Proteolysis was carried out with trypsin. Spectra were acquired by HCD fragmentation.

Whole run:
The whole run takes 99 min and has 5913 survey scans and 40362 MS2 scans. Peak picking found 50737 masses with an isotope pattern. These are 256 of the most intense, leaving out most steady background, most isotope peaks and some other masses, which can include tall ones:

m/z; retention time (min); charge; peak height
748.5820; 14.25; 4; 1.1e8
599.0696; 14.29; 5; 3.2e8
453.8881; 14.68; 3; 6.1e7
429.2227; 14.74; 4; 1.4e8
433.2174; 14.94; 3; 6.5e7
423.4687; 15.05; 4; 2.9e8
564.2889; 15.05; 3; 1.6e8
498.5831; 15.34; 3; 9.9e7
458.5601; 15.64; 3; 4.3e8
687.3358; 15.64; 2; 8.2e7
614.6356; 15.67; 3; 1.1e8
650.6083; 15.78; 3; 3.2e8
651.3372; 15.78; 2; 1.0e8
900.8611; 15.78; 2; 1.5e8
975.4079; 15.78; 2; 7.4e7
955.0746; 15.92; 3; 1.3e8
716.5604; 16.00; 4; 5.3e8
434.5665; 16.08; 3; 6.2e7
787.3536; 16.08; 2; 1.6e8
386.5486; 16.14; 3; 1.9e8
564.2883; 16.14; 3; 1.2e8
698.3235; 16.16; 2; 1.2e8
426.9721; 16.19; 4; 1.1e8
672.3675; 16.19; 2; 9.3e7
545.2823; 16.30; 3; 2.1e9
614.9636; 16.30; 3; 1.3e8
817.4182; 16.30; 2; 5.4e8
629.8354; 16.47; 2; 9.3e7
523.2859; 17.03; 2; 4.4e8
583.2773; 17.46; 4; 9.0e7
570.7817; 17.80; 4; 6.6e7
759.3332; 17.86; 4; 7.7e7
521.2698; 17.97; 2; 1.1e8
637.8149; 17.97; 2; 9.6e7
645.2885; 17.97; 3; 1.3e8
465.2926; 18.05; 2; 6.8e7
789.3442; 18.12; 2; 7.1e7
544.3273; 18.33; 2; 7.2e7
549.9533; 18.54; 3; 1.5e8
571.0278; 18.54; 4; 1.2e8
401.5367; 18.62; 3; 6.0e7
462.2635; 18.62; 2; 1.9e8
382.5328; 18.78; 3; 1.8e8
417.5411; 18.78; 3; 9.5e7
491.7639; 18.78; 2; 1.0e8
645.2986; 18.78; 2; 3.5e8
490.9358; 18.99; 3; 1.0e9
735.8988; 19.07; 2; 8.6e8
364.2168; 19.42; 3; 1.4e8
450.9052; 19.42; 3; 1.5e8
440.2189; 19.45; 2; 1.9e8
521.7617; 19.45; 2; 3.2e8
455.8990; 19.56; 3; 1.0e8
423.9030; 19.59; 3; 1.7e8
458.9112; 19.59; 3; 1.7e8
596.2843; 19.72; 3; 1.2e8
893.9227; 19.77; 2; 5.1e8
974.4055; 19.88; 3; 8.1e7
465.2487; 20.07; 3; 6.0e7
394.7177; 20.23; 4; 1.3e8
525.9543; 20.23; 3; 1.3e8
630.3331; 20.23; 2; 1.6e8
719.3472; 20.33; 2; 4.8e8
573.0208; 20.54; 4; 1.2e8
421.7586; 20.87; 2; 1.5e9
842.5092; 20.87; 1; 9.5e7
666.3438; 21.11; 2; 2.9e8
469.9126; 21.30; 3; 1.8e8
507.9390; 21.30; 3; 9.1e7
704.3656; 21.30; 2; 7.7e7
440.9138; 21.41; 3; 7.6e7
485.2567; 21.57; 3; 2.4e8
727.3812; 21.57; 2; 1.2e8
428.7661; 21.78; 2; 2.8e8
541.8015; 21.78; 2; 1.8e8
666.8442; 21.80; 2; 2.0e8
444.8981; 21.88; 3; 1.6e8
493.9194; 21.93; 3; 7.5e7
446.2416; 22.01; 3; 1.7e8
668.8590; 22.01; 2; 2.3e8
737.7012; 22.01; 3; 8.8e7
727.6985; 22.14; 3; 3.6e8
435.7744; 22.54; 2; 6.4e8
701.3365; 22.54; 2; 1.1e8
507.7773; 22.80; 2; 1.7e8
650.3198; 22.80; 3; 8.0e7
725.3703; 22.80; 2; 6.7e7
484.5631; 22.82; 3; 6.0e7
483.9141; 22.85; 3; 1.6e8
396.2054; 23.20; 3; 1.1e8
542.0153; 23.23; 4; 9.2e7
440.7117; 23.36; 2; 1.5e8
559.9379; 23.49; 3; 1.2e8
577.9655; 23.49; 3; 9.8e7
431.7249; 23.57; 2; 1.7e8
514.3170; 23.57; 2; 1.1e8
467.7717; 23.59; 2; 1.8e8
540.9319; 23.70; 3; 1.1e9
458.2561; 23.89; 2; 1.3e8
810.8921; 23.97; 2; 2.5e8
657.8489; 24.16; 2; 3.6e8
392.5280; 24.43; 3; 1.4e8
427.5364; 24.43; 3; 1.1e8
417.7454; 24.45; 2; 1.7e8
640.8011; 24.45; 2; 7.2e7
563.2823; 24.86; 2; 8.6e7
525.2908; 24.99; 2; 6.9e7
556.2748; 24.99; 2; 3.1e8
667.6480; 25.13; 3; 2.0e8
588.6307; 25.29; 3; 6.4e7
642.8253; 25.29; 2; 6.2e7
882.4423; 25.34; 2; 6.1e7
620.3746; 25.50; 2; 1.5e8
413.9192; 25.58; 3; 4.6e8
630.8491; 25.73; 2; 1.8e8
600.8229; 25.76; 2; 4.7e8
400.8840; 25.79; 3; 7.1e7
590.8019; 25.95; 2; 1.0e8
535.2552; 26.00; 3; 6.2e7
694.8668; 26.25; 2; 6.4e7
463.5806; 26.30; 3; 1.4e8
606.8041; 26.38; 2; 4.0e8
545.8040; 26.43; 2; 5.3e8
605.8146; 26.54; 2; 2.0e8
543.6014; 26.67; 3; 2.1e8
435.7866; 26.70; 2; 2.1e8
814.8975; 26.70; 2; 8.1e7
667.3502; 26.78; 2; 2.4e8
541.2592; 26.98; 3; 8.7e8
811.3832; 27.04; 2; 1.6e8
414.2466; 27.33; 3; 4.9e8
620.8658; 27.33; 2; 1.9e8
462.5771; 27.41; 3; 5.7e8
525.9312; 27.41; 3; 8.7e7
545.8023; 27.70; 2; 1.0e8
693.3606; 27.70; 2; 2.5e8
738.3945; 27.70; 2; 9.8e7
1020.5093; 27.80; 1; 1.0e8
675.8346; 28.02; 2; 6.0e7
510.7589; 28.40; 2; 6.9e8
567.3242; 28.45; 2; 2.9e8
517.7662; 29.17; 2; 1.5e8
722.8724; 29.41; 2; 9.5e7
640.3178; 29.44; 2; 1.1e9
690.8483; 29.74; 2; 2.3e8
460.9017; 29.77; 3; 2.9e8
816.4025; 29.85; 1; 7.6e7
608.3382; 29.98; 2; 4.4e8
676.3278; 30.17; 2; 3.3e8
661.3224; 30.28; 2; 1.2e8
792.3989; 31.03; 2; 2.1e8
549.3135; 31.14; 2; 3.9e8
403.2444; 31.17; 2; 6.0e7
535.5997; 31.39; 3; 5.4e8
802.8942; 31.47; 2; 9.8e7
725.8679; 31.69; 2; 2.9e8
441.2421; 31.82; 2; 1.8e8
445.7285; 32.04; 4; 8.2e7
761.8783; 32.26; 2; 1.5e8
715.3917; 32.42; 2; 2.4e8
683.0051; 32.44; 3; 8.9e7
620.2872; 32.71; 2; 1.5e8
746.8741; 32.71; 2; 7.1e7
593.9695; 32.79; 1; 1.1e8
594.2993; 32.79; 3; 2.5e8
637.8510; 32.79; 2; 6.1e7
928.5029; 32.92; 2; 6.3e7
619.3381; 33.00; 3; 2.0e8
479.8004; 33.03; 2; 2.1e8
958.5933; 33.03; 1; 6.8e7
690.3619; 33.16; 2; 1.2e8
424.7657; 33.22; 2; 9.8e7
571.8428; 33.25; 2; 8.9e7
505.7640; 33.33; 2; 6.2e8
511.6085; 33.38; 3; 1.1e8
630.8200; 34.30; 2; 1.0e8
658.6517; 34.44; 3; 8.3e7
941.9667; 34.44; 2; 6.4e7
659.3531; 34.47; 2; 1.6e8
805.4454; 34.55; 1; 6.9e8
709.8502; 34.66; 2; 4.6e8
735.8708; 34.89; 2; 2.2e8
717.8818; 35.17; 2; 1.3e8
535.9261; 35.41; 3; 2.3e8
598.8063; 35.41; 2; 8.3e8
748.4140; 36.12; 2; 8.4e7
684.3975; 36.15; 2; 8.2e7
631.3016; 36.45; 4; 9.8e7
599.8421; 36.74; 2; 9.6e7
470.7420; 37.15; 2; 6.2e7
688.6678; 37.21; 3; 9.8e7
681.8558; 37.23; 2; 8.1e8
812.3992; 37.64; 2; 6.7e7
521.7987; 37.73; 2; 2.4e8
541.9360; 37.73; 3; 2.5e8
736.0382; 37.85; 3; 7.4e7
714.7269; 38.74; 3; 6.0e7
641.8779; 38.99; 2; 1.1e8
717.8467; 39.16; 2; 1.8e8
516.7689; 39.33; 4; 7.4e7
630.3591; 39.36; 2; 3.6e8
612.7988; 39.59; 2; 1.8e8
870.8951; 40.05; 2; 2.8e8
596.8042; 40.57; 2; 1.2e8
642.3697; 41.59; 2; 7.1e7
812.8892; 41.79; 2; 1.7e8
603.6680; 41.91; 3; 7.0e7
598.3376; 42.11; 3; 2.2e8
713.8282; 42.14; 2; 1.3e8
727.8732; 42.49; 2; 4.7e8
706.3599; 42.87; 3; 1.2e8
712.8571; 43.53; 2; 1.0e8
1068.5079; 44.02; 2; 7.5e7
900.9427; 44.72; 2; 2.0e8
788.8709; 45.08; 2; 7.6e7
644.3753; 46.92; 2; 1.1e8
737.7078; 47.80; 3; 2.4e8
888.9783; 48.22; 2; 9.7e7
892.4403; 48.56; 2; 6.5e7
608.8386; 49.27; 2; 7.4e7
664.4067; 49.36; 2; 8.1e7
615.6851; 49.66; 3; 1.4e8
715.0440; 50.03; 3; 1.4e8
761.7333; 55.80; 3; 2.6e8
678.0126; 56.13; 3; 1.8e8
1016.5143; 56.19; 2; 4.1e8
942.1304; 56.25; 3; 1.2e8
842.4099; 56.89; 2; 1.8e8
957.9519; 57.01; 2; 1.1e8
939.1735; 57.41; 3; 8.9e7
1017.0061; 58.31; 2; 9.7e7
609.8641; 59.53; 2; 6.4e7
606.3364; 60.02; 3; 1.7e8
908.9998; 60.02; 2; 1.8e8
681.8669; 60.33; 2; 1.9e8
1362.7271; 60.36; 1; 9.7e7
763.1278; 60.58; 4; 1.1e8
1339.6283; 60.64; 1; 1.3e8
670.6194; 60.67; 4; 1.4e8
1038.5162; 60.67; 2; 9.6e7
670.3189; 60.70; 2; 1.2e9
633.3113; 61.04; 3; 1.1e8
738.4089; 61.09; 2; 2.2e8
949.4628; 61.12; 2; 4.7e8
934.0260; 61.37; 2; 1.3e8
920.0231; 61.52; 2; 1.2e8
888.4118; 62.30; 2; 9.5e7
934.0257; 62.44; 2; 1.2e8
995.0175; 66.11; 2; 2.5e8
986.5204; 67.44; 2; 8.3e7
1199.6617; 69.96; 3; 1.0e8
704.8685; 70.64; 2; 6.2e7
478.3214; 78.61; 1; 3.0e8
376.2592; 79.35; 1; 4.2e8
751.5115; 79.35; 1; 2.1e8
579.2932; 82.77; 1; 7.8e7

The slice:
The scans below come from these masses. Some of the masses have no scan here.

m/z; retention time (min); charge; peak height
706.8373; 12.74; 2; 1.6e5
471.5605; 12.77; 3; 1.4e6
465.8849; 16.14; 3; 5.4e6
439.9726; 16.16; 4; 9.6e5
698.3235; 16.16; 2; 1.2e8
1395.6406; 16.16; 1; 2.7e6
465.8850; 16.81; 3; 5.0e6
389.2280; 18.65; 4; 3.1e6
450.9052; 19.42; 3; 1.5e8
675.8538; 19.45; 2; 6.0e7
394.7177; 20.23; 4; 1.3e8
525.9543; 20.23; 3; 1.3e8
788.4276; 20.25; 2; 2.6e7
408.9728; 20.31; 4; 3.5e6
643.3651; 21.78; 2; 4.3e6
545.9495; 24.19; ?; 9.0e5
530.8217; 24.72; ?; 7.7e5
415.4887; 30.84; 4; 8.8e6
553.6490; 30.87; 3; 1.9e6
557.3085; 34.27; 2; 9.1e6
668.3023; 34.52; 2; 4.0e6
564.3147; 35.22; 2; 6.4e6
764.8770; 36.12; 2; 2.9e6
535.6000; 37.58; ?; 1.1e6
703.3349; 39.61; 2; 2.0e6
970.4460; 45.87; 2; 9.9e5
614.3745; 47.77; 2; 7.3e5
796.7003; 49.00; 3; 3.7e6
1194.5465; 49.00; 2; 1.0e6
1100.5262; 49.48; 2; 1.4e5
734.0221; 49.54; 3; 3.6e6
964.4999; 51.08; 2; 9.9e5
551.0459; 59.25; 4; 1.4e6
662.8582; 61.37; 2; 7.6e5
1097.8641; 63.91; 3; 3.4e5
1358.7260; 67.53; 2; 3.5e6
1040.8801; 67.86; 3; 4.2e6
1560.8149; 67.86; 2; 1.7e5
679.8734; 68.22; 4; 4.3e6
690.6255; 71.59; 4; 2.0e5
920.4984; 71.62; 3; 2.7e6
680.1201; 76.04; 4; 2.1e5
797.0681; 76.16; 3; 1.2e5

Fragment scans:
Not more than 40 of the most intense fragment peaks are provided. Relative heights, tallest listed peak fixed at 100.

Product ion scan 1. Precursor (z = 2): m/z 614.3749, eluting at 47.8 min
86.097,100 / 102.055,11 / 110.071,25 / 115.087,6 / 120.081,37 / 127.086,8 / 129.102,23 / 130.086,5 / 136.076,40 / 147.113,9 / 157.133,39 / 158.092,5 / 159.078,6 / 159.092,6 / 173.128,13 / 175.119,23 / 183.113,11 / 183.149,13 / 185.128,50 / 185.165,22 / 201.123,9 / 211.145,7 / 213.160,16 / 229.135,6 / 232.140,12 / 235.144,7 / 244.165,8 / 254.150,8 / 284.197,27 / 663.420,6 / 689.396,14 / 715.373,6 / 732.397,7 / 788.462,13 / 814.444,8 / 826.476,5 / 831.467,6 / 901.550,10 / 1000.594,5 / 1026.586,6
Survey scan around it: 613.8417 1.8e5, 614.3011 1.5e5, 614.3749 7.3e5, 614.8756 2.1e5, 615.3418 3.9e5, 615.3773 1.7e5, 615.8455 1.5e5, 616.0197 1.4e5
Peak annotations: no assignments
Putative peptide: no peptide assigned

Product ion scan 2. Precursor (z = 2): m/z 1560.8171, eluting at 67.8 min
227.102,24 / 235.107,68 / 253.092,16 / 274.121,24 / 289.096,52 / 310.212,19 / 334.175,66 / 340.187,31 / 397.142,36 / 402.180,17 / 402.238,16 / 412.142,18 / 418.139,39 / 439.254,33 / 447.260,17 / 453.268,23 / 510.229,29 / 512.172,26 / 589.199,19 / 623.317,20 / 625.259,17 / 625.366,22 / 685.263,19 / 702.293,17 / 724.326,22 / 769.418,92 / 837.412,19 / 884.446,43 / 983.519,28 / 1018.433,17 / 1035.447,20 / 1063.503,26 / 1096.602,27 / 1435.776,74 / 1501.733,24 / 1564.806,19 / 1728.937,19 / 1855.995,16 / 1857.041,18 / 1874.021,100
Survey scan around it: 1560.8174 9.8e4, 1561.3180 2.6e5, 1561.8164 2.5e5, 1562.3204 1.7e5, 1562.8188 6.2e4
Peak annotations: y5 = 625.366, y7 +GS = 769.418, y8 +D = 884.446, y9 +V = 983.519, y10 +L = 1096.602, y13 +PEI = 1435.776, y14 +E = 1564.806, y17 +PIV = 1874.021, b2 +YA = 235.107, b3 +V = 334.175, b4 +I = 447.260, b9 = 1035.447, y17-H2O = 1855.995, b9-NH3 = 1018.433, internal EP = 227.102, internal HD = 253.092, internal IC[+57.0215] = 274.121, internal C[+57.0215]Q = 289.096, internal LVP = 310.212, internal PEI = 340.187, internal DGSH = 397.142, internal IC[+57.0215]Q = 402.180, internal C[+57.0215]QE = 418.139, internal PIVE = 439.254, internal PEIL = 453.268
Putative peptide: YAVIC[+57.0215]QENGLVPIVEPEILVDGSHDILK 90%

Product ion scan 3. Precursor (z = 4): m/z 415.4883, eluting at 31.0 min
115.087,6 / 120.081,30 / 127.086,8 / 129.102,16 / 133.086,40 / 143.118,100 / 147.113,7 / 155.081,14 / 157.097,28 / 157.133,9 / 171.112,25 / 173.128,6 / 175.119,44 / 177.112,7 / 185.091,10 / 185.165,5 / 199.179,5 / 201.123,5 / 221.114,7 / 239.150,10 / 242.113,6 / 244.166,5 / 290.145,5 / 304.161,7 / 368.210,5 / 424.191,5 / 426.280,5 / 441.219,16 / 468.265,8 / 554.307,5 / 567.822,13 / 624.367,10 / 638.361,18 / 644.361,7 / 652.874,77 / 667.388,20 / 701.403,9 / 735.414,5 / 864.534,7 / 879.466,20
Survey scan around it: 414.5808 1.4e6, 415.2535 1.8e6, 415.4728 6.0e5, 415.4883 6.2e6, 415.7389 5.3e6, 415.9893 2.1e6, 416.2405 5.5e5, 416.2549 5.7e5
Peak annotations: y1 +R = 175.119, y2 +E = 304.161, y3 +H = 441.219, y3^2 = 221.114, y4 +L = 554.307, y5 +L = 667.388, y7 +PD = 879.466, y9^2 +VR = 567.822, y11^2 +GL = 652.874, y12^2 +P = 701.403, b2 +AV = 171.112, b7 = 624.367, y3-NH3 = 424.191, y11-NH3^2 = 644.361, a2 = 143.118, internal PG-CO = 127.086, internal PG = 155.081, internal SP-CO = 157.097, internal SP = 185.091, internal SPG = 242.113, internal GLVR = 426.280
Putative peptide: AVSPGLVRPDLLHER 99%

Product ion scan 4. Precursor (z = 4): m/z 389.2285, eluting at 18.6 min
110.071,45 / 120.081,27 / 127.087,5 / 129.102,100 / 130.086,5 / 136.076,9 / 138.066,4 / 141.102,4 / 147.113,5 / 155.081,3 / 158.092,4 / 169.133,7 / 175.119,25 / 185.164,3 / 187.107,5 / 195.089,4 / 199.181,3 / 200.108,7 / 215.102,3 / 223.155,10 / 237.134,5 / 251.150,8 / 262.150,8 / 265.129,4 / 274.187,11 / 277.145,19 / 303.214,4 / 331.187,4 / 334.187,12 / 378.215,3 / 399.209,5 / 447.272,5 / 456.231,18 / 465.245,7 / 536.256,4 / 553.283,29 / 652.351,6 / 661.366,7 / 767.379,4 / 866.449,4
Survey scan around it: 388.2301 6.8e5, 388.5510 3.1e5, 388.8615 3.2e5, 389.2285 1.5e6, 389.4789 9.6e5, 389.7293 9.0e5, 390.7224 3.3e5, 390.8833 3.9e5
Peak annotations: y1 +R = 175.119, y2 +S = 262.150, y3 +H = 399.209, y3^2 = 200.108, y4 +G = 456.231, y5 +P = 553.283, y5^2 = 277.145, y6 +V = 652.351, y7 +D = 767.379, y8 +V = 866.449, y1-NH3 = 158.092, y5-NH3 = 536.256, internal PVH = 334.187, internal PVHI = 447.272, internal HIVD = 465.245, internal PVHIVD = 661.366, immonium H = 110.071
Putative peptide: IKPVHIVDVPGHSR 98%

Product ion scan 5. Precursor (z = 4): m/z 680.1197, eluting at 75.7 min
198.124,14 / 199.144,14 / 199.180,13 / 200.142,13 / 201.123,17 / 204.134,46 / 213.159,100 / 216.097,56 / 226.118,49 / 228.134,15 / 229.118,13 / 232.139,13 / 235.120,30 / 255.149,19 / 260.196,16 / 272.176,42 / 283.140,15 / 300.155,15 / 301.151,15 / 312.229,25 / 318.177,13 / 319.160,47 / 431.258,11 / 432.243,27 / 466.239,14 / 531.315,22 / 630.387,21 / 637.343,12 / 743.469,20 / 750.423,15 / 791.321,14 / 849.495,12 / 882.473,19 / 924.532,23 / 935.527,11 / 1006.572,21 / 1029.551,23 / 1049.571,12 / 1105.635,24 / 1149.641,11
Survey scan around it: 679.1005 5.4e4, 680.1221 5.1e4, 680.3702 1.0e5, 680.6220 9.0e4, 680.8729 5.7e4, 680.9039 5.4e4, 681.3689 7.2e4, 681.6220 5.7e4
Peak annotations: y2 +GK = 204.134, y3 +N[+0.9840] = 319.160, y4 +L = 432.243, y5 +V = 531.315, y6 +V = 630.387, y7 +L = 743.469, b8 = 924.532, b10 +PQ = 1149.641, y3-H2O = 301.151, b2-H2O = 198.124, internal LVV = 312.229
Putative peptide: SKPHTLFLPQYTDADFILVVLN[+0.9840]GK 85%; or none of these 15%

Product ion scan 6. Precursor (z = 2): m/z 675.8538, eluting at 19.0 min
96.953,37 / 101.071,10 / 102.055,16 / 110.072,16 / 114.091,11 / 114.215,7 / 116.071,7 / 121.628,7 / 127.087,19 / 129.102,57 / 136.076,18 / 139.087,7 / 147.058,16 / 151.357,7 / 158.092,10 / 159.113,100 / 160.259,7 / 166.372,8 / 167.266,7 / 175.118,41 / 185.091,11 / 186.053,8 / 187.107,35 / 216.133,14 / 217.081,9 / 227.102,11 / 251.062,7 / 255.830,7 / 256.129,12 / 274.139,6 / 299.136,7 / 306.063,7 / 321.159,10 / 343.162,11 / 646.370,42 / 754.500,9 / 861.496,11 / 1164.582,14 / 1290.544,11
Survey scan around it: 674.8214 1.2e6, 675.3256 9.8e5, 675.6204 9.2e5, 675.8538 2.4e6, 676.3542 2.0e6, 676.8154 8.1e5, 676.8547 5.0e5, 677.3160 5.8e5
Peak annotations: y1 +R = 175.118, y5 = 646.370, b2 +SV = 187.107, b3 +S = 274.139, y1-NH3 = 158.092, b3-H2O = 256.129, b4-H2O = 343.162, a2 = 159.113, internal SK = 216.133, internal SE = 217.081, internal EP = 227.102, immonium E = 102.055
Putative peptide: SVSSKSEPFNLR 45%; or SVSSESKPFNLR 30%; or none of these 25%

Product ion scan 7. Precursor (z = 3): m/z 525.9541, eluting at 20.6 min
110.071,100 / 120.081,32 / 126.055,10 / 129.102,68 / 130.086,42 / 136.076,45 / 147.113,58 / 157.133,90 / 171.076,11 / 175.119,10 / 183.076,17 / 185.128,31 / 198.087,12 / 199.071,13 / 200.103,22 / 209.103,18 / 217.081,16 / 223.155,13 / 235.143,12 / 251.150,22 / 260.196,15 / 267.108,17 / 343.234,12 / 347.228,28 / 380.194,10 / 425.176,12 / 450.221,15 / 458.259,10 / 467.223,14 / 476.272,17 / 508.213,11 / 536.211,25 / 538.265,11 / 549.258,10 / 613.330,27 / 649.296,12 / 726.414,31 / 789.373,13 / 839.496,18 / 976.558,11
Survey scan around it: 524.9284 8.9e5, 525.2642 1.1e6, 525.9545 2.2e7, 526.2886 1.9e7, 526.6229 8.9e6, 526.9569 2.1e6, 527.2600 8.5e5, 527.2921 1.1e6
Peak annotations: y1 +K = 147.113, y2 +L = 260.196, y3 +S = 347.228, y4 +E = 476.272, y5 +H = 613.330, y6 +I = 726.414, y7 +I = 839.496, y8 +H = 976.558, b2 +LA = 185.128, y1-H2O = 129.102, y1-NH3 = 130.086, y4-H2O = 458.259, a2 = 157.133, internal SE-H2O = 199.071, internal AQ = 200.103, internal AH = 209.103, internal SE = 217.081, internal HI-CO = 223.155, internal HI = 251.150, internal HE = 267.108, internal IHE = 380.194, internal SEAH = 425.176, internal IHES = 467.223, immonium H = 110.071
Putative peptide: LAQSEAHIIHESLK 99%

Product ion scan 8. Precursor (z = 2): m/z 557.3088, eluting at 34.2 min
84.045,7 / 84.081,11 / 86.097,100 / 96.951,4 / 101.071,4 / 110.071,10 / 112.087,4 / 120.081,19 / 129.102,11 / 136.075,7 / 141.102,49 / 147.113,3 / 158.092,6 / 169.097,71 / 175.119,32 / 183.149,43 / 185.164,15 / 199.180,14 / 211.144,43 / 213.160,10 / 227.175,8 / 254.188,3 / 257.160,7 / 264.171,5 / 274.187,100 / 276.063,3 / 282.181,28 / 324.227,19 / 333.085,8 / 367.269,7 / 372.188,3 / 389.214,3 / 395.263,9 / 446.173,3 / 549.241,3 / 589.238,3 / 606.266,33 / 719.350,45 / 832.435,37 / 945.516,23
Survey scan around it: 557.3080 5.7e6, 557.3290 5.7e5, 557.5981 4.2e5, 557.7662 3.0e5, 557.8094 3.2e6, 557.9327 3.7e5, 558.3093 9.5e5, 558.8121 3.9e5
Peak annotations: y1 +R = 175.119, y2 +V = 274.187, y3 +D = 389.214, y4 +C[+57.0215] = 549.241, y5 +G = 606.266, y6 +L = 719.350, y7 +L = 832.435, y8 +L = 945.516, b2 +AP = 169.097, b3 +L = 282.181, b4 +L = 395.263, y1-NH3 = 158.092, y2-NH3 = 257.160, y3-NH3 = 372.188, y5-NH3 = 589.238, b3-H2O = 264.171, a2 = 141.102, a3 = 254.188, a4 = 367.269, internal PL-CO = 183.149, internal LL-CO = 199.180, internal PL = 211.144, internal LL = 227.175, internal C[+57.0215]D = 276.063, internal PLL = 324.227, internal GC[+57.0215]D = 333.085, internal LGC[+57.0215]D = 446.173, immonium L/I = 86.097, immonium R-NH3 = 112.087
Putative peptide: APLLLGC[+57.0215]DVR 95%

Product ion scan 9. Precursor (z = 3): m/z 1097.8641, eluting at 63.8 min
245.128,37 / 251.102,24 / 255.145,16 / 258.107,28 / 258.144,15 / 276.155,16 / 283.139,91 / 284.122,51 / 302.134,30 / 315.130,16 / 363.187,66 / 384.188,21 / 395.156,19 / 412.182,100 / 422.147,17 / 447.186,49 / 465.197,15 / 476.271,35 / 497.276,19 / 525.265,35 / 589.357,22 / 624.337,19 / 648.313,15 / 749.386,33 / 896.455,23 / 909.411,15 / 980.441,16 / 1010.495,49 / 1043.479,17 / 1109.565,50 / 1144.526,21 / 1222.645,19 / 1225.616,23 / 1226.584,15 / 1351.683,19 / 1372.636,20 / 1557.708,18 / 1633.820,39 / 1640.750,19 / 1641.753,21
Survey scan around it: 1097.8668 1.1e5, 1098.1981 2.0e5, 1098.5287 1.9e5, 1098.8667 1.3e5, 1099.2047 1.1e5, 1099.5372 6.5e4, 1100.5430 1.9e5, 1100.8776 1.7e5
Peak annotations: y2 +EK = 276.155, y3 +S = 363.187, y4 +L = 476.271, y5 +L = 589.357, y6 +C[+57.0215] = 749.386, y7 +F = 896.455, y8 +N = 1010.495, y9 +V = 1109.565, y10 +I = 1222.645, y11 +E = 1351.683, y14 +PGQ = 1633.820, b3 +DVS = 302.134, b4 +Y = 465.197, b9 = 1043.479, b10 +T = 1144.526, b12 +VE = 1372.636, b14 +NA = 1557.708, y2-H2O = 258.144, b3-H2O = 284.122, b4-H2O = 447.186, b15-H2O = 1640.750, internal SY = 251.102, internal QE = 258.107, internal PGQ = 283.139, internal ENA = 315.130, internal NATP = 384.188, internal PGQE = 412.182, internal NFC[+57.0215] = 422.147, internal PGQEI = 525.265, internal PGQEIV = 624.337, b15-H2O+i = 1641.753
Putative peptide: DVSYIAQEHTVENATPGQEIVNFC[+57.0215]LLSEK 99%

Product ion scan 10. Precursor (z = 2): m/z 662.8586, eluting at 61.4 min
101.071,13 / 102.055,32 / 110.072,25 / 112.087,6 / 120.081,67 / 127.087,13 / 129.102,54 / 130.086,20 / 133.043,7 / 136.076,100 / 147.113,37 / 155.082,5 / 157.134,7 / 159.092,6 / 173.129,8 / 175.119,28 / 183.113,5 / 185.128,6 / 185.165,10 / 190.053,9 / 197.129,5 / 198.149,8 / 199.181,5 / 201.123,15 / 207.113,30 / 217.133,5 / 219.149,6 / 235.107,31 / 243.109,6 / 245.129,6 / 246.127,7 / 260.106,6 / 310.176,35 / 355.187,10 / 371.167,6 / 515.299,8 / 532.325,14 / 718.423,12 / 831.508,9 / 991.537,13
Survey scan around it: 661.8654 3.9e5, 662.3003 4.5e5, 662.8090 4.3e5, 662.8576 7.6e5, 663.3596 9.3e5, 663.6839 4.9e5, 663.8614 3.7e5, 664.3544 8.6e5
Peak annotations: y1 +R = 175.119, y4 +PFL = 532.325, y6 +SV = 718.423, y7 +L = 831.508, y8 +C[+57.0215] = 991.537, b2 +AY = 235.107, y4-NH3 = 515.299, a2 = 207.113, internal LS-CO = 173.129, internal LS-H2O = 183.113, internal VP = 197.129, internal LS = 201.123, internal PF-CO = 217.133, internal PF = 245.129, internal VC[+57.0215] = 260.106, immonium R-NH3 = 112.087, immonium F = 120.081, immonium C(cam) = 133.043, immonium Y = 136.076
Putative peptide: AYVC[+57.0215]LSVPFLR 99%

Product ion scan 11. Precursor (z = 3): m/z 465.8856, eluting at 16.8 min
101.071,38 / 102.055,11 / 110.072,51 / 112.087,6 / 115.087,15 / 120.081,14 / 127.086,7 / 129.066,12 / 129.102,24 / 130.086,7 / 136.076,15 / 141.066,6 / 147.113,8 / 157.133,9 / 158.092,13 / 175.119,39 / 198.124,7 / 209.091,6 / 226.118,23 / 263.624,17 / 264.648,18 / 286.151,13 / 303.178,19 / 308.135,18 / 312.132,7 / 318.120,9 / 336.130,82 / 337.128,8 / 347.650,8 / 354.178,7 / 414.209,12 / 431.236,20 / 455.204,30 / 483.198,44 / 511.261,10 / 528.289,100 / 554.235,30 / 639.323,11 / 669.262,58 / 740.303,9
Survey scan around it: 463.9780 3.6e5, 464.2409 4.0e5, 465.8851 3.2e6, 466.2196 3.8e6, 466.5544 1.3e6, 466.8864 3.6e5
Peak annotations: y1 +R = 175.119, y2 +Q = 303.178, y3 +Q = 431.236, y4 +P = 528.289, y4^2 = 264.648, y9^3 = 354.178, b3 +[-17.0265]-QSH = 336.130, b4 +F = 483.198, b5 +A = 554.235, b6 +D = 669.262, b7 +A = 740.303, y1-NH3 = 158.092, y2-NH3 = 286.151, y3-NH3 = 414.209, y4-NH3 = 511.261, y5-NH3 = 639.323, b3-H2O = 318.120, a3 = 308.135, a4 = 455.204, internal QP-CO = 198.124, internal QP = 226.118, immonium Q = 101.071, immonium H = 110.072, immonium R-NH3 = 112.087, immonium F = 120.081
Putative peptide: [-17.0265]-QSHFADAQPQQR 99%

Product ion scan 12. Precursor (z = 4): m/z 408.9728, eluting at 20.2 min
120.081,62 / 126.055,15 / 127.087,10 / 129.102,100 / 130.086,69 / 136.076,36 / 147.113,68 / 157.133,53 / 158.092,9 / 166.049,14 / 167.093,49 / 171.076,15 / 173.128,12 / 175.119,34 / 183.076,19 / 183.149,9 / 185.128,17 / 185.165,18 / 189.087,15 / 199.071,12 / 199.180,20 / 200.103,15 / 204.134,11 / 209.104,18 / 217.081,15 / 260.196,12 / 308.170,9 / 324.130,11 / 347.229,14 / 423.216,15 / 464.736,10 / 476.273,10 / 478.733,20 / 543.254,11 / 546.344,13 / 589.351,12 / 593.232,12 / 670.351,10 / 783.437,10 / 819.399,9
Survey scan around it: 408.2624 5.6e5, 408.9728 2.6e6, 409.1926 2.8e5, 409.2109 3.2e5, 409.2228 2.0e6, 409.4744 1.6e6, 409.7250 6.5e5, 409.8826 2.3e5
Compared with scan 7, the neutral mass is about 57.02 Da heavier. Shared peaks include scan 7's b2, y1, y2, y3 and y4. Shifted by that mass: that scan's y5 to 670.351, y6 to 783.437.
Peak annotations: y1 +K = 147.113, y2 +L = 260.196, y3 +S = 347.229, y4 +E = 476.273, y5 +H[+57.0215] = 670.351, y6 +I = 783.437, b2 +LA = 185.128, y1-H2O = 129.102, y1-NH3 = 130.086, a2 = 157.133
Putative peptide: LAQSEAHIIH[+57.0215]ESLK 70%; or none of these 30%

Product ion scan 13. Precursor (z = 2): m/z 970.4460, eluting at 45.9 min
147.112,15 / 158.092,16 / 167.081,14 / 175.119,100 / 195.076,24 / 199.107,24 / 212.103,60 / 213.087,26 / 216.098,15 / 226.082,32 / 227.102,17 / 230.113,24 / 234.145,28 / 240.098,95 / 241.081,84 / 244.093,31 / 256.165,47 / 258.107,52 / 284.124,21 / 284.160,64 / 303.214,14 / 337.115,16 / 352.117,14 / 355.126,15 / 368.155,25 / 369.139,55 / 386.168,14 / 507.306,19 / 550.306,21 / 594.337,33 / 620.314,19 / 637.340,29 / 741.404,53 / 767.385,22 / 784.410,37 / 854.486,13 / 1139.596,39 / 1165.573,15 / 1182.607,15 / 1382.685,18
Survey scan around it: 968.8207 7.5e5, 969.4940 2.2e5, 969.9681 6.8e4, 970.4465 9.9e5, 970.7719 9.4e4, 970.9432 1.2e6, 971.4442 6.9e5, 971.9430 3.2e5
Peak annotations: no assignments
Putative peptide: no reliable match

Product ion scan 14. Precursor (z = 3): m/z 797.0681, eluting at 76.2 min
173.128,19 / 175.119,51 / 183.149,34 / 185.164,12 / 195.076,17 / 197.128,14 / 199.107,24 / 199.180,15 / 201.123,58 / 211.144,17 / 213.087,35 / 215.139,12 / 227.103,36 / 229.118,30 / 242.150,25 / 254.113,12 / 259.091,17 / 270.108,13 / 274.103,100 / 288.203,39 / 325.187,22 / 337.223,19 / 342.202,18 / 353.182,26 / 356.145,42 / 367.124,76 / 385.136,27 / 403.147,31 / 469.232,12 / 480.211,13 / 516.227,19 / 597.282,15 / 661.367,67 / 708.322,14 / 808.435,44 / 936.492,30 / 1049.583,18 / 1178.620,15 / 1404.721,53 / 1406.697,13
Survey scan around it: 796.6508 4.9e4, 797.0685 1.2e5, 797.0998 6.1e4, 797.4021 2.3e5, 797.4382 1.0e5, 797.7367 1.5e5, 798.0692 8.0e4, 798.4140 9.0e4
Peak annotations: y1 +R = 175.119, y2 +L = 288.203, y5 +PFE = 661.367, y6 +F = 808.435, y7 +Q = 936.492, y8 +L = 1049.583, y9 +E = 1178.620, y11 +PE = 1404.721, b4 = 403.147, b5 +L = 516.227, b2-H2O = 213.087, b3-H2O = 270.108, b4-H2O = 385.136, internal TGD = 274.103, internal DLL = 342.202, internal PEE = 356.145, internal PEEL = 469.232
Putative peptide: [+42.0106]-STGDLLDIQPEELQFPFELR 99%

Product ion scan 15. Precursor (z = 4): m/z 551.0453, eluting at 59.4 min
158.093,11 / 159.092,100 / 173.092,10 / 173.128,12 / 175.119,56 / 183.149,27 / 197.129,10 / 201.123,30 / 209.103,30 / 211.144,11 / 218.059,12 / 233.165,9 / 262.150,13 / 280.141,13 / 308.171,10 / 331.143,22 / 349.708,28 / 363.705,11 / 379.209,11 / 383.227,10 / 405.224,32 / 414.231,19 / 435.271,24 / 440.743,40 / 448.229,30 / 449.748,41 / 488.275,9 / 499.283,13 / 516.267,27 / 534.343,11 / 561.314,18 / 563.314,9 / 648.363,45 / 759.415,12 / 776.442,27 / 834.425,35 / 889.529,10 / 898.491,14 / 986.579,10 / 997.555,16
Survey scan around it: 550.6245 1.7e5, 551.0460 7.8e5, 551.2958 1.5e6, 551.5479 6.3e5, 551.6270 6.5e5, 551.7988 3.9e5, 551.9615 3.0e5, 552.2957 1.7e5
Peak annotations: y1 +R = 175.119, y2 +S = 262.150, y3 +W = 448.229, y4 +L = 561.314, y6 +WS = 834.425, b2 +AH = 209.103, b3 +A = 280.141, b4 +V = 379.209, b5 +H = 516.267, b7^2 +PI = 363.705, b8^2 +T = 414.231, b9 +A = 898.491, b9^2 = 449.748, b10 +V = 997.555, b10^2 = 499.283, b11^2 +Q = 563.314, y1-NH3 = 158.093, b8-H2O^2 = 405.224, b9-H2O^2 = 440.743, a5 = 488.275, internal TA = 173.092, internal SL-CO = 173.128, internal PI-CO = 183.149, internal SL = 201.123, internal PI = 211.144, internal HAV = 308.171, internal PITA = 383.227, immonium W = 159.092
Putative peptide: AHAVHPITAVQLEWSLWSR 95%

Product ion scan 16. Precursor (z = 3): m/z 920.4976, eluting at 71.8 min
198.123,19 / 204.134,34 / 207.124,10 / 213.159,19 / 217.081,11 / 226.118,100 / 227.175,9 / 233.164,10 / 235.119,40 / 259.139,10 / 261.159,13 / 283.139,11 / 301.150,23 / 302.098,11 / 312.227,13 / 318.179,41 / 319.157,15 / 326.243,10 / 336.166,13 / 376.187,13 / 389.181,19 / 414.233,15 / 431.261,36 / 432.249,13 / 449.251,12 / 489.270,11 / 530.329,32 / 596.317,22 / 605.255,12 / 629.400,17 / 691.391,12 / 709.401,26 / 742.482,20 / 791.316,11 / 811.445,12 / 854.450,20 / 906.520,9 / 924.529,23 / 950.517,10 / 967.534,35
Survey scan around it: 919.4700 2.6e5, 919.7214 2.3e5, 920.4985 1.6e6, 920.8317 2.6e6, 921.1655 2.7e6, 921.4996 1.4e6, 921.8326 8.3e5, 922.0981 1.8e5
Peak annotations: y2 +GK = 204.134, y3 +N = 318.179, y4 +L = 431.261, y5 +V = 530.329, y6 +V = 629.400, y7 +L = 742.482, b2 +SK[+43.0058] = 259.139, b7 = 854.450, b8 +L = 967.534, y3-NH3 = 301.150, y4-NH3 = 414.233, b8-NH3 = 950.517, internal DAD = 302.098, internal LVV = 312.227, internal ILV = 326.243, internal PHT = 336.166, internal DFI = 376.187, internal PQY = 389.181, internal PHTL = 449.251, internal DFIL = 489.270, internal PHTLF = 596.317, internal PQYTD = 605.255, internal PHTLFL = 709.401
Putative peptide: SK[+43.0058]PHTLFLPQYTDADFILVVLNGK 30%; or none of these 70%

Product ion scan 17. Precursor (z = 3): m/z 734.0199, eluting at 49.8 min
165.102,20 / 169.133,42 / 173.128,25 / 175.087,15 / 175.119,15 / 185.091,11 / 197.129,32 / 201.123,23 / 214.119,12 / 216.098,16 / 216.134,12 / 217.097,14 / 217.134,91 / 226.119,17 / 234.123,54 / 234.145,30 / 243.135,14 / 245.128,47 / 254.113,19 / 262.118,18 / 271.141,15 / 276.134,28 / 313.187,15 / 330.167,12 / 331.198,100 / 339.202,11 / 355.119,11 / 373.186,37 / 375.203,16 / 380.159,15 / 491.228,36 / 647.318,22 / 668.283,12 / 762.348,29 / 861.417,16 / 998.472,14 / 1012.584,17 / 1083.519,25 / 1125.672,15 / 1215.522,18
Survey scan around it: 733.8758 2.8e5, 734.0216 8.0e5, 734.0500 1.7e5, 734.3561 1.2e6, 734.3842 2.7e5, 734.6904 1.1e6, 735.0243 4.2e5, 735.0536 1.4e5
Peak annotations: y2 +SK = 234.145, y3 +P = 331.198, y4 +C[+57.0215] = 491.228, y6 +GV = 647.318, y7 +D = 762.348, y8 +V = 861.417, y9 +H = 998.472, y11 +GC[+57.0215] = 1215.522, b2 +VP = 197.129, y2-H2O = 216.134, y3-H2O = 313.187, a2 = 169.133, internal SLE = 330.167, internal GC[+57.0215]H = 355.119, internal PFQ = 373.186
Putative peptide: VPFQSLEALGC[+57.0215]HVDGVC[+57.0215]PSK 90%

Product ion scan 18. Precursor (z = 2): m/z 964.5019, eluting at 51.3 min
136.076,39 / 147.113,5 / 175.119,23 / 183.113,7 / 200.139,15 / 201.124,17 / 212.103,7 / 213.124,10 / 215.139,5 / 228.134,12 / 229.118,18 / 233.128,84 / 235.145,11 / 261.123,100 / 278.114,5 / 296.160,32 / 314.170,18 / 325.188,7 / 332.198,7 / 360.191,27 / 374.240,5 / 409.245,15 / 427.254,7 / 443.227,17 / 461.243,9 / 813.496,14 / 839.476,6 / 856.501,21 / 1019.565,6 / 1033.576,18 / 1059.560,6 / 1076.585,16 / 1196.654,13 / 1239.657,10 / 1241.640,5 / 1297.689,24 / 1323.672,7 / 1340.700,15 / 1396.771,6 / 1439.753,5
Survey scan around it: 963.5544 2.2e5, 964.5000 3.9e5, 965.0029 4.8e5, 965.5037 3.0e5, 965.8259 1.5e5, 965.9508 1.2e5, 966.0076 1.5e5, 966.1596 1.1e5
Peak annotations: y1 +R = 175.119, y7 = 856.501, y8 +Y = 1019.565, y9 +G = 1076.585, y10 +Y = 1239.657, y11 +T = 1340.700, y12 +V = 1439.753, b2 +VE = 229.118, y7-NH3 = 839.476, y9-NH3 = 1059.560, y11-NH3 = 1323.672, a2 = 201.124, internal PNL = 325.188, internal PYV = 360.191, internal PYVT = 461.243, immonium Y = 136.076
Putative peptide: VEPYVTYGYPNLK[+43.0058]SVR 75%; or none of these 25%

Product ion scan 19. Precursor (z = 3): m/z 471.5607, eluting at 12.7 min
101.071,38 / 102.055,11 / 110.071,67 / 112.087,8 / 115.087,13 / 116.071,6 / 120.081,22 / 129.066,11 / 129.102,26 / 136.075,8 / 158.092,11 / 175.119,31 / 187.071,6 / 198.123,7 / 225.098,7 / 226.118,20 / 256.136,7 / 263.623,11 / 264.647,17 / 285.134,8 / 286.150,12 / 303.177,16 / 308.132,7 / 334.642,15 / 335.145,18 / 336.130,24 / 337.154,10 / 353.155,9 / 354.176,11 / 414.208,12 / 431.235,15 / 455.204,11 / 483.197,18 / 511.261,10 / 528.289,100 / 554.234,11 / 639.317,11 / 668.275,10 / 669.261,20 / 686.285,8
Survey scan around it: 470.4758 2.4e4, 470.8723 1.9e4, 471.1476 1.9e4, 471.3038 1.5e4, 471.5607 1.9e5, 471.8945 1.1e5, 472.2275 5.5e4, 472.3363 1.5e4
Against scan 11, this peptide measures about 17.03 Da heavier. Shared peaks include that scan's y1, y2, y3, y4, y4^2 and y9^3. Moved by the same mass: scan 11's b3 to 353.155, b6 to 686.285.
Peak annotations: y1 +R = 175.119, y2 +Q = 303.177, y3 +Q = 431.235, y4 +P = 528.289, y4^2 = 264.647, y9^3 = 354.176, b3 +QSH = 353.155, b6 +FAD = 686.285, y1-NH3 = 158.092, y2-NH3 = 286.150, y3-NH3 = 414.208, y4-NH3 = 511.261, y4-NH3^2 = 256.136, y5-NH3 = 639.317, b3-H2O = 335.145, b3-NH3 = 336.130, b4-NH3 = 483.197, b5-NH3 = 554.234, b6-H2O = 668.275, b6-NH3 = 669.261, b6-H2O^2 = 334.642, a1 = 101.071, internal AD = 187.071, internal QP-CO = 198.123, internal SH = 225.098, internal QP = 226.118, internal HF = 285.134, immonium H = 110.071, immonium R-NH3 = 112.087, immonium F = 120.081
Putative peptide: QSHFADAQPQQR 99%

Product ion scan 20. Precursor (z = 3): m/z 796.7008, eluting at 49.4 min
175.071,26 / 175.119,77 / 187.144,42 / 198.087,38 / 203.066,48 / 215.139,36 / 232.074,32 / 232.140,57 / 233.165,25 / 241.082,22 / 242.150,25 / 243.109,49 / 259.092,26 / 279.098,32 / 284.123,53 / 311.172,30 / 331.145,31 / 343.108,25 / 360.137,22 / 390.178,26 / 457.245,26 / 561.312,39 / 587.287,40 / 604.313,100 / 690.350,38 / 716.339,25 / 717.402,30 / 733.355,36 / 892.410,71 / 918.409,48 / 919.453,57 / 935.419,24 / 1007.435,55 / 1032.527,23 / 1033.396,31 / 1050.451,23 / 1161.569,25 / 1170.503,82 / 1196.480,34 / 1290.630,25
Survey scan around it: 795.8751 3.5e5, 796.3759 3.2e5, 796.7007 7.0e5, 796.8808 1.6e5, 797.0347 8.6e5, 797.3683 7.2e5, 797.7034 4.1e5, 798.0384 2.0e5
Peak annotations: no assignments
Putative peptide: unidentified

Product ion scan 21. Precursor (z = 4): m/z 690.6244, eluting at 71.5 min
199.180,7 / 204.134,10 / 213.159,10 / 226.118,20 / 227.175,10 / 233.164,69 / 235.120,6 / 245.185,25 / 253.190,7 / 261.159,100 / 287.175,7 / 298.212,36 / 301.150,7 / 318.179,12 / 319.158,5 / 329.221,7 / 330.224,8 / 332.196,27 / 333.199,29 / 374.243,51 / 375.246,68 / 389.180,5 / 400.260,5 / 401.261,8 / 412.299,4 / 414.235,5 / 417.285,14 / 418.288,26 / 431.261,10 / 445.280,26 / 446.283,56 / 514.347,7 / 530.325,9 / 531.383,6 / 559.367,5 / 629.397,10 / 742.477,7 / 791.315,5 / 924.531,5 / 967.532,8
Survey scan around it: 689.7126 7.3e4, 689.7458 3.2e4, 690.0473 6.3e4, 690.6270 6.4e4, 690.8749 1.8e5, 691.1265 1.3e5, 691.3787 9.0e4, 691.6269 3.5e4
Peak annotations: y2 +GK = 204.134, y3 +N = 318.179, y4 +L = 431.261, y5 +V = 530.325, y6 +V = 629.397, y7 +L = 742.477, b8 = 967.532, y3-NH3 = 301.150, y4-NH3 = 414.235
Putative peptide: SK[+43.0058]PHTLFLPQYTDADFILVVLNGK 25%; or [+43.0058]-SKPHTLFLPQYTDADFILVVLNGK 10%; or none of these 65%

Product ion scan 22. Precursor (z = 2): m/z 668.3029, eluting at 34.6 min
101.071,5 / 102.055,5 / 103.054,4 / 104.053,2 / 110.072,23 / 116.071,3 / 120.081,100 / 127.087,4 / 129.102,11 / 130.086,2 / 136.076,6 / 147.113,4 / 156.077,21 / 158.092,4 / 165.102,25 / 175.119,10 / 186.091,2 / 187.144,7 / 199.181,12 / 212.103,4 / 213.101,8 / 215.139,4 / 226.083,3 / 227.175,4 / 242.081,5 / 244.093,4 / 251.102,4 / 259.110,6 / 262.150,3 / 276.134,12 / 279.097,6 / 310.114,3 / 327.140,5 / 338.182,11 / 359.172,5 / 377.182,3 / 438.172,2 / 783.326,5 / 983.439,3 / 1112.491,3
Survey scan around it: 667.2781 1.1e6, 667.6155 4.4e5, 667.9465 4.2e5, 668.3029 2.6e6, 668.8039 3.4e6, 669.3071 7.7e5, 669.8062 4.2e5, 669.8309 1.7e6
Peak annotations: y1 +H = 156.077, y2 +G = 213.101, y3 +N = 327.140, b2 +FQ = 276.134, b3 +T = 377.182, y3-NH3 = 310.114, y4-H2O = 438.172, b2-NH3 = 259.110, b3-H2O = 359.172, internal TL-CO = 187.144, internal TL = 215.139, internal EN-H2O = 226.083, internal EN = 244.093, immonium Q = 101.071, immonium E = 102.055, immonium H = 110.072, immonium F = 120.081
Putative peptide: FQTLFENENGH 99%

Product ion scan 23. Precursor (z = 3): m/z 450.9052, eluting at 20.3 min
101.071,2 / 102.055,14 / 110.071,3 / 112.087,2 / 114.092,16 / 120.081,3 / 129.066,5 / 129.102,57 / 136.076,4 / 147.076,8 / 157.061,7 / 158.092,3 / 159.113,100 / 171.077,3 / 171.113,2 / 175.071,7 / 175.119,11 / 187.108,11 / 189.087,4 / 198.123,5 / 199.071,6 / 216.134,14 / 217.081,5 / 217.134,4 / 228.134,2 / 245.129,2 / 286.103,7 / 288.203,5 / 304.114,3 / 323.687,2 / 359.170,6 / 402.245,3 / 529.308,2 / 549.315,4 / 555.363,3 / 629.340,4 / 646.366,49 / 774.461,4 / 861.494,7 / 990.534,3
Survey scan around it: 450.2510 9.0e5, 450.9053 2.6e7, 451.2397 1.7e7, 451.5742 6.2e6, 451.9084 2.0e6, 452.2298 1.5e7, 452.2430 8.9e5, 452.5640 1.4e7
Peak annotations: y1 +R = 175.119, y2 +L = 288.203, y3 +N = 402.245, y4 +F = 549.315, y5 +P = 646.366, y5^2 = 323.687, y6 +K = 774.461, y7 +S = 861.494, y8 +E = 990.534, b2 +SV = 187.108, y1-NH3 = 158.092, y5-NH3 = 629.340, a2 = 159.113, internal SS-CO = 147.076, internal SS-H2O = 157.061, internal SS = 175.071, internal SE-CO = 189.087, internal SK-H2O = 198.123, internal SE-H2O = 199.071, internal SK = 216.134, internal SE = 217.081, internal PF-CO = 217.134, internal NL = 228.134, internal PF = 245.129, internal SSE-H2O = 286.103, internal SSE = 304.114, internal PFN = 359.170, immonium E = 102.055, immonium R-NH3 = 112.087, immonium F = 120.081
Putative peptide: SVSSESKPFNLR 99%

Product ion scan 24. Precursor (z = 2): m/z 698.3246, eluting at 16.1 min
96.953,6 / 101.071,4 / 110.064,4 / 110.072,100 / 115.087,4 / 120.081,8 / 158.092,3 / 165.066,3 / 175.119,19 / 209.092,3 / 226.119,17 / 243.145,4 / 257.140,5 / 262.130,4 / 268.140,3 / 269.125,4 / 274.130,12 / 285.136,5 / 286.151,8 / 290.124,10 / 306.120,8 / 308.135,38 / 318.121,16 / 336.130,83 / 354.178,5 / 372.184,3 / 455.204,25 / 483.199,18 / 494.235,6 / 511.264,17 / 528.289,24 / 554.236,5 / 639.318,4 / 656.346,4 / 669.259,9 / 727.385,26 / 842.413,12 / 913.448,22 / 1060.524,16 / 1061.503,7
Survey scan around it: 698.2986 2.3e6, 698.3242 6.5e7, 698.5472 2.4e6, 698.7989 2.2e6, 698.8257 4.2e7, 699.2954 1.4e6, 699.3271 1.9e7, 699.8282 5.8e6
Same neutral mass as scan 11, at another charge. Recurring here: that scan's b3, b4, b5, b6, y1 and y4.
Peak annotations: y1 +R = 175.119, y4 +PQQ = 528.289, y5 +Q = 656.346, y6 +A = 727.385, y7 +D = 842.413, y8 +A = 913.448, y9 +F = 1060.524, b3 +[-17.0265]-QSH = 336.130, b4 +F = 483.199, b5 +A = 554.236, b6 +D = 669.259, y1-NH3 = 158.092, y2-NH3 = 286.151, y4-NH3 = 511.264, y5-NH3 = 639.318, b3-H2O = 318.121, a3 = 308.135, a4 = 455.204, internal QP = 226.119, internal HF-CO = 257.140, internal HF = 285.136, internal QPQ = 354.178, immonium Q = 101.071, immonium H = 110.072, immonium F = 120.081
Putative peptide: [-17.0265]-QSHFADAQPQQR 99%

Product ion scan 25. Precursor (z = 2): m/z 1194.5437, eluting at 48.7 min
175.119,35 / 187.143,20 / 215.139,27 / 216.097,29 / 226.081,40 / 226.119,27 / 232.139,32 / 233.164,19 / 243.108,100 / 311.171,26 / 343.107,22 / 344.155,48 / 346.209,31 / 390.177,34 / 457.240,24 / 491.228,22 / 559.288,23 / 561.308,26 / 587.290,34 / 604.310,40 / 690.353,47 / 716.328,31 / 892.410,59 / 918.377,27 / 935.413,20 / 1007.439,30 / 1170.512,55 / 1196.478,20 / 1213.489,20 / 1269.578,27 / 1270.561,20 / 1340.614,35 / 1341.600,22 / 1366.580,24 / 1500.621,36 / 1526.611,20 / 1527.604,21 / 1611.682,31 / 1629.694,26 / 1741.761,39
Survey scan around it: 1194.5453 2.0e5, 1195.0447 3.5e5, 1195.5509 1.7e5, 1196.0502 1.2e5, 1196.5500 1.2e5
Peak annotations: no assignments
Putative peptide: unknown

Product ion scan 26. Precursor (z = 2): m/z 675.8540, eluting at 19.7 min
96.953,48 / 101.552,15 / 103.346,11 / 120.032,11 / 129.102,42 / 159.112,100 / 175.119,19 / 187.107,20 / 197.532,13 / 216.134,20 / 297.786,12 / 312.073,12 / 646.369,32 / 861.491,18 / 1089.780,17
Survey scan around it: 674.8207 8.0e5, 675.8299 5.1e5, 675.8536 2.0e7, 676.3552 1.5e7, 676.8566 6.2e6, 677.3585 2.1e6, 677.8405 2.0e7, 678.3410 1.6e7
Same neutral mass as scan 23, in a different charge state. Recurring here: scan 23's b2, y1, y5 and y7.
Peak annotations: y1 +R = 175.119, y5 = 646.369, y7 +SK = 861.491, b2 +SV = 187.107, a2 = 159.112, internal SK = 216.134
Putative peptide: SVSSESKPFNLR 90%

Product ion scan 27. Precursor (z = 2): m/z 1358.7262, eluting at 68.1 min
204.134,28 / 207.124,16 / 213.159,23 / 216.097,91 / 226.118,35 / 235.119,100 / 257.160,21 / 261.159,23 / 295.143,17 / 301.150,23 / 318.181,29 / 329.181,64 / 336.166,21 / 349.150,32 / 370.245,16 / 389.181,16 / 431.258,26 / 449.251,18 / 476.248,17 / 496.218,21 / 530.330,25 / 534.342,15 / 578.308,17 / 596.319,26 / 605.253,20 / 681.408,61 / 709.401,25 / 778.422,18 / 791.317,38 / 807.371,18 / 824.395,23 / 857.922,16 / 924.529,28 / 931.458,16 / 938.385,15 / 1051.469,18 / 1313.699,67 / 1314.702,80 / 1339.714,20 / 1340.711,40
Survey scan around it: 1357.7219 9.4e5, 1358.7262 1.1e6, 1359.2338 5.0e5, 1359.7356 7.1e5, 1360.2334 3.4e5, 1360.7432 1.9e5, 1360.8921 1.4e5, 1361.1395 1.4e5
Peak annotations: y2 +GK = 204.134, y4 +LN = 431.258, y5 +V = 530.330, b8 = 924.529, b15^2 = 857.922, b16^2 +F = 931.458, y3-NH3 = 301.150
Putative peptide: SKPHTLFLPQYTDADFILVVLNGK 70%; or none of these 30%

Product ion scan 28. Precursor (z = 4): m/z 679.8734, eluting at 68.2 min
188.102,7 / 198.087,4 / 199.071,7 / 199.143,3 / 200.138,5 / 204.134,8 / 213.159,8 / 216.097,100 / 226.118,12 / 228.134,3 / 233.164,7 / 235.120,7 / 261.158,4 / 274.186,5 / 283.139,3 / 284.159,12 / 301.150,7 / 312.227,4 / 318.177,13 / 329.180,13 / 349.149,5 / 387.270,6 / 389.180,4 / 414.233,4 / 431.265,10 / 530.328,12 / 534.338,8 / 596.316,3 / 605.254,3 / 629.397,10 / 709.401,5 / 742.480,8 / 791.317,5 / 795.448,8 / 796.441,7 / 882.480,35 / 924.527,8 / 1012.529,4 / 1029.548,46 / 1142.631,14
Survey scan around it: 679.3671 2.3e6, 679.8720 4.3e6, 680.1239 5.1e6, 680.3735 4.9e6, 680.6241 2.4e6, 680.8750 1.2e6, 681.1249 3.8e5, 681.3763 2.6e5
Against scan 5, this peptide measures about 0.99 Da lighter. Recurring here: that scan's b8 and y2. Moved by the same mass: that scan's y3 to 318.177, y5 to 530.328, y6 to 629.397, y7 to 742.480.
Peak annotations: y2 +GK = 204.134, y3 +N = 318.177, y5 +VL = 530.328, y6 +V = 629.397, y7 +L = 742.480, b8 = 924.527, y3-NH3 = 301.150, y4-NH3 = 414.233
Putative peptide: SKPHTLFLPQYTDADFILVVLNGK 90%
Probably mixed in: TNIFSNFFLVR, 2+, precursor 679.37. Ions: b2 = 216.097, y2 = 274.186, b3 = 329.180, y3 = 387.270, y4 = 534.338, y6 = 795.448, y7 = 882.480, y8 = 1029.548, y9 = 1142.631

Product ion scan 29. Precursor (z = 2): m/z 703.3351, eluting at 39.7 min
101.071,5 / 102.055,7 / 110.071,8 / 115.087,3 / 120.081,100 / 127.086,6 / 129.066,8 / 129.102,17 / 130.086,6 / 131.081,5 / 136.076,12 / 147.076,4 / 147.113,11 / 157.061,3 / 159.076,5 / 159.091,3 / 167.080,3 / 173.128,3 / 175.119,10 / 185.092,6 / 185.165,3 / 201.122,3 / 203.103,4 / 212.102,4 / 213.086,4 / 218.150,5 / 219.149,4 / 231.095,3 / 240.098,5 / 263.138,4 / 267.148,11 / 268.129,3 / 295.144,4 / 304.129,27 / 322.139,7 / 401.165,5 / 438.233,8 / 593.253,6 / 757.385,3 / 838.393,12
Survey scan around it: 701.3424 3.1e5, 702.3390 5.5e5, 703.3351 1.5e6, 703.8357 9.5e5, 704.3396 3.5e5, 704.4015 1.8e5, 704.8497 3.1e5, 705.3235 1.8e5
Peak annotations: y1 +K = 147.113, y2 +A = 218.150, y4 +GY = 438.233, y8 = 838.393, b3 +SSF = 322.139, y1-H2O = 129.102, y1-NH3 = 130.086, y2-NH3 = 201.122, b2-H2O = 157.061, b3-H2O = 304.129, a2 = 147.076, internal PS-H2O = 167.080, internal PS = 185.092, internal FF-CO = 267.148, internal FF = 295.144, internal PSTD = 401.165, immonium F = 120.081, immonium Y = 136.076
Putative peptide: SSFFVPSTDGYAK 90%

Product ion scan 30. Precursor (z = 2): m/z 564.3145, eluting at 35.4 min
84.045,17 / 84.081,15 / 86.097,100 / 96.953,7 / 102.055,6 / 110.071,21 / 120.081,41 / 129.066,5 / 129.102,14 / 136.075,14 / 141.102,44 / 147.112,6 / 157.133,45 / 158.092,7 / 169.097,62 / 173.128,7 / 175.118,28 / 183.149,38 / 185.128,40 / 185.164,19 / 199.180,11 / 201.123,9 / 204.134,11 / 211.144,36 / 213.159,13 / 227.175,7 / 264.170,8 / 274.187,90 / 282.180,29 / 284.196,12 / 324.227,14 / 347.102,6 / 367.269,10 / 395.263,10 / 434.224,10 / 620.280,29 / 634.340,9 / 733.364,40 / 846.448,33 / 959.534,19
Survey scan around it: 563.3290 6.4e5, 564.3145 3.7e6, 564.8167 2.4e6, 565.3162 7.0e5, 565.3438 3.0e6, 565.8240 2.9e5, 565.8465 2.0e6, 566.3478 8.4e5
Peak annotations: y1 +R = 175.118, y2 +V = 274.187, y5 +GC[+71.0371]D = 620.280, y6 +L = 733.364, y7 +L = 846.448, y8 +L = 959.534, b2 +AP = 169.097, b3 +L = 282.180, b4 +L = 395.263, y1-NH3 = 158.092, b3-H2O = 264.170, a2 = 141.102, a4 = 367.269, internal PL-CO = 183.149, internal LL-CO = 199.180, internal PL = 211.144, internal LL = 227.175, internal LLG = 284.196, internal PLL = 324.227, internal GC[+71.0371]D = 347.102, immonium L/I = 86.097
Putative peptide: APLLLGC[+71.0371]DVR 35%; or APLLIGC[+71.0371]DVR 25%; or APLLLGC[+57.0215]DIR 10%; or none of these 30%

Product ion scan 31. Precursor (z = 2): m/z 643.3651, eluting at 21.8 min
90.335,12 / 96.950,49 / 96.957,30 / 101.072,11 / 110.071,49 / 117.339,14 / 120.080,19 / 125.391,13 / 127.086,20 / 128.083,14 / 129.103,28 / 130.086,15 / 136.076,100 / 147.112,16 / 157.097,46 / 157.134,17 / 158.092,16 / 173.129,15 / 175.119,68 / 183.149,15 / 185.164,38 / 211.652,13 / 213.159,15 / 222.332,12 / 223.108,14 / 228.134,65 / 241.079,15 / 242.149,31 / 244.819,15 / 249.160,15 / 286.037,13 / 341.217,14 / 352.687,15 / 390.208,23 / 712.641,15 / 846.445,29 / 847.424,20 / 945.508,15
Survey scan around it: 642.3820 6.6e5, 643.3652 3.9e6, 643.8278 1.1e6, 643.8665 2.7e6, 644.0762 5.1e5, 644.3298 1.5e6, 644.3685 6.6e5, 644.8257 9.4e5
Peak annotations: y1 +R = 175.119, y3 +SQ = 390.208, y7 = 846.445, y8 +V = 945.508, b2 +VG = 157.097, b3 +A = 228.134, b4 +L = 341.217, y1-NH3 = 158.092, a2 = 129.103, internal GAL = 242.149, immonium Q = 101.072
Putative peptide: VGALVQQTVSQR 99%

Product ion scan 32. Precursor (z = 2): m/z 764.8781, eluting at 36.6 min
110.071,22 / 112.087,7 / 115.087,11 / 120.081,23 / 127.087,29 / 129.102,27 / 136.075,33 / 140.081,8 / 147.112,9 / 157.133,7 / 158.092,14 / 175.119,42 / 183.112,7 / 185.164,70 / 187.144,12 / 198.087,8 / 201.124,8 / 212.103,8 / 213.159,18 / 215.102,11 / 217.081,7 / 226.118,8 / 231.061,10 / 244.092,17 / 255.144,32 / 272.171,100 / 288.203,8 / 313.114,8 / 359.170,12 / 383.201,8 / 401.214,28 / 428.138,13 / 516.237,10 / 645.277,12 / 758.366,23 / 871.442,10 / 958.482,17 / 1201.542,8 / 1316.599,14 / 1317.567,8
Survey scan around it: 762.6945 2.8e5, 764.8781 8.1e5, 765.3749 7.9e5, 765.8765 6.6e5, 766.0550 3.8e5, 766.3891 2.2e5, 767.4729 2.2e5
Peak annotations: y1 +R = 175.119, y2 +P = 272.171, y3 +E = 401.214, y4 +D = 516.237, y5 +E = 645.277, y6 +L = 758.366, y7 +I = 871.442, y8 +S = 958.482, y11 +DDQ = 1316.599, b2 +IV = 213.159, y1-NH3 = 158.092, y2-NH3 = 255.144, y3-H2O = 383.201, a2 = 185.164, internal SI-H2O = 183.112, internal SI = 201.124, internal VD = 215.102, internal DD = 231.061, internal DQ = 244.092, immonium R-NH3 = 112.087
Putative peptide: IVDDQSILEDEPR 99%

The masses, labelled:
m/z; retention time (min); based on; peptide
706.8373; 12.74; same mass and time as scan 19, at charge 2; QSHFADAQPQQR
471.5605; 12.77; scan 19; QSHFADAQPQQR
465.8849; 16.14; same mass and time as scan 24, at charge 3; [-17.0265]-QSHFADAQPQQR
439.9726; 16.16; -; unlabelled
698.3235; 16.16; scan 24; [-17.0265]-QSHFADAQPQQR
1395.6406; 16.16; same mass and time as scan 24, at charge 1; [-17.0265]-QSHFADAQPQQR
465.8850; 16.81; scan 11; [-17.0265]-QSHFADAQPQQR
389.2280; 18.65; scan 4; IKPVHIVDVPGHSR
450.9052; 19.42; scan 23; SVSSESKPFNLR
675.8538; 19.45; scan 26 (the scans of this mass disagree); SVSSESKPFNLR
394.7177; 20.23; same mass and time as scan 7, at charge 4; LAQSEAHIIHESLK
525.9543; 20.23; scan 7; LAQSEAHIIHESLK
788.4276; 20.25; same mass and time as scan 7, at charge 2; LAQSEAHIIHESLK
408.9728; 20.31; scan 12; LAQSEAHIIH[+57.0215]ESLK (uncertain)
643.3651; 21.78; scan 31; VGALVQQTVSQR
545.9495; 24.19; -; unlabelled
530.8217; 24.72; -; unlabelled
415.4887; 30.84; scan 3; AVSPGLVRPDLLHER
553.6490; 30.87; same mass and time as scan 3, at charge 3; AVSPGLVRPDLLHER
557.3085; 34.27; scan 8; APLLLGC[+57.0215]DVR
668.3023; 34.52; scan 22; FQTLFENENGH
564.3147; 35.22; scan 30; APLLLGC[+71.0371]DVR (only a guess)
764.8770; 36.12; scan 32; IVDDQSILEDEPR
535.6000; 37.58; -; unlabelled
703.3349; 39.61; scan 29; SSFFVPSTDGYAK
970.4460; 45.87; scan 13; unlabelled
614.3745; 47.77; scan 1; unlabelled
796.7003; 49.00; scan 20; unlabelled
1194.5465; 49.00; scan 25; unlabelled
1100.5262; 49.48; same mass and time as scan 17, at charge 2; VPFQSLEALGC[+57.0215]HVDGVC[+57.0215]PSK
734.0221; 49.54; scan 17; VPFQSLEALGC[+57.0215]HVDGVC[+57.0215]PSK
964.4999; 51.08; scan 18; VEPYVTYGYPNLK[+43.0058]SVR (uncertain)
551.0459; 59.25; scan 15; AHAVHPITAVQLEWSLWSR
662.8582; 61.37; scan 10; AYVC[+57.0215]LSVPFLR
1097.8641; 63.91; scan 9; DVSYIAQEHTVENATPGQEIVNFC[+57.0215]LLSEK
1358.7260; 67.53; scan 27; SKPHTLFLPQYTDADFILVVLNGK (uncertain)
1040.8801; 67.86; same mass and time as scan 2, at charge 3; YAVIC[+57.0215]QENGLVPIVEPEILVDGSHDILK
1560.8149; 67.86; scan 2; YAVIC[+57.0215]QENGLVPIVEPEILVDGSHDILK
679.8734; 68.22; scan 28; SKPHTLFLPQYTDADFILVVLNGK
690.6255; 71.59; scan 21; SK[+43.0058]PHTLFLPQYTDADFILVVLNGK (only a guess)
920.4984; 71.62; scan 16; SK[+43.0058]PHTLFLPQYTDADFILVVLNGK (only a guess)
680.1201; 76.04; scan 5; SKPHTLFLPQYTDADFILVVLN[+0.9840]GK
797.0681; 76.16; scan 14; [+42.0106]-STGDLLDIQPEELQFPFELR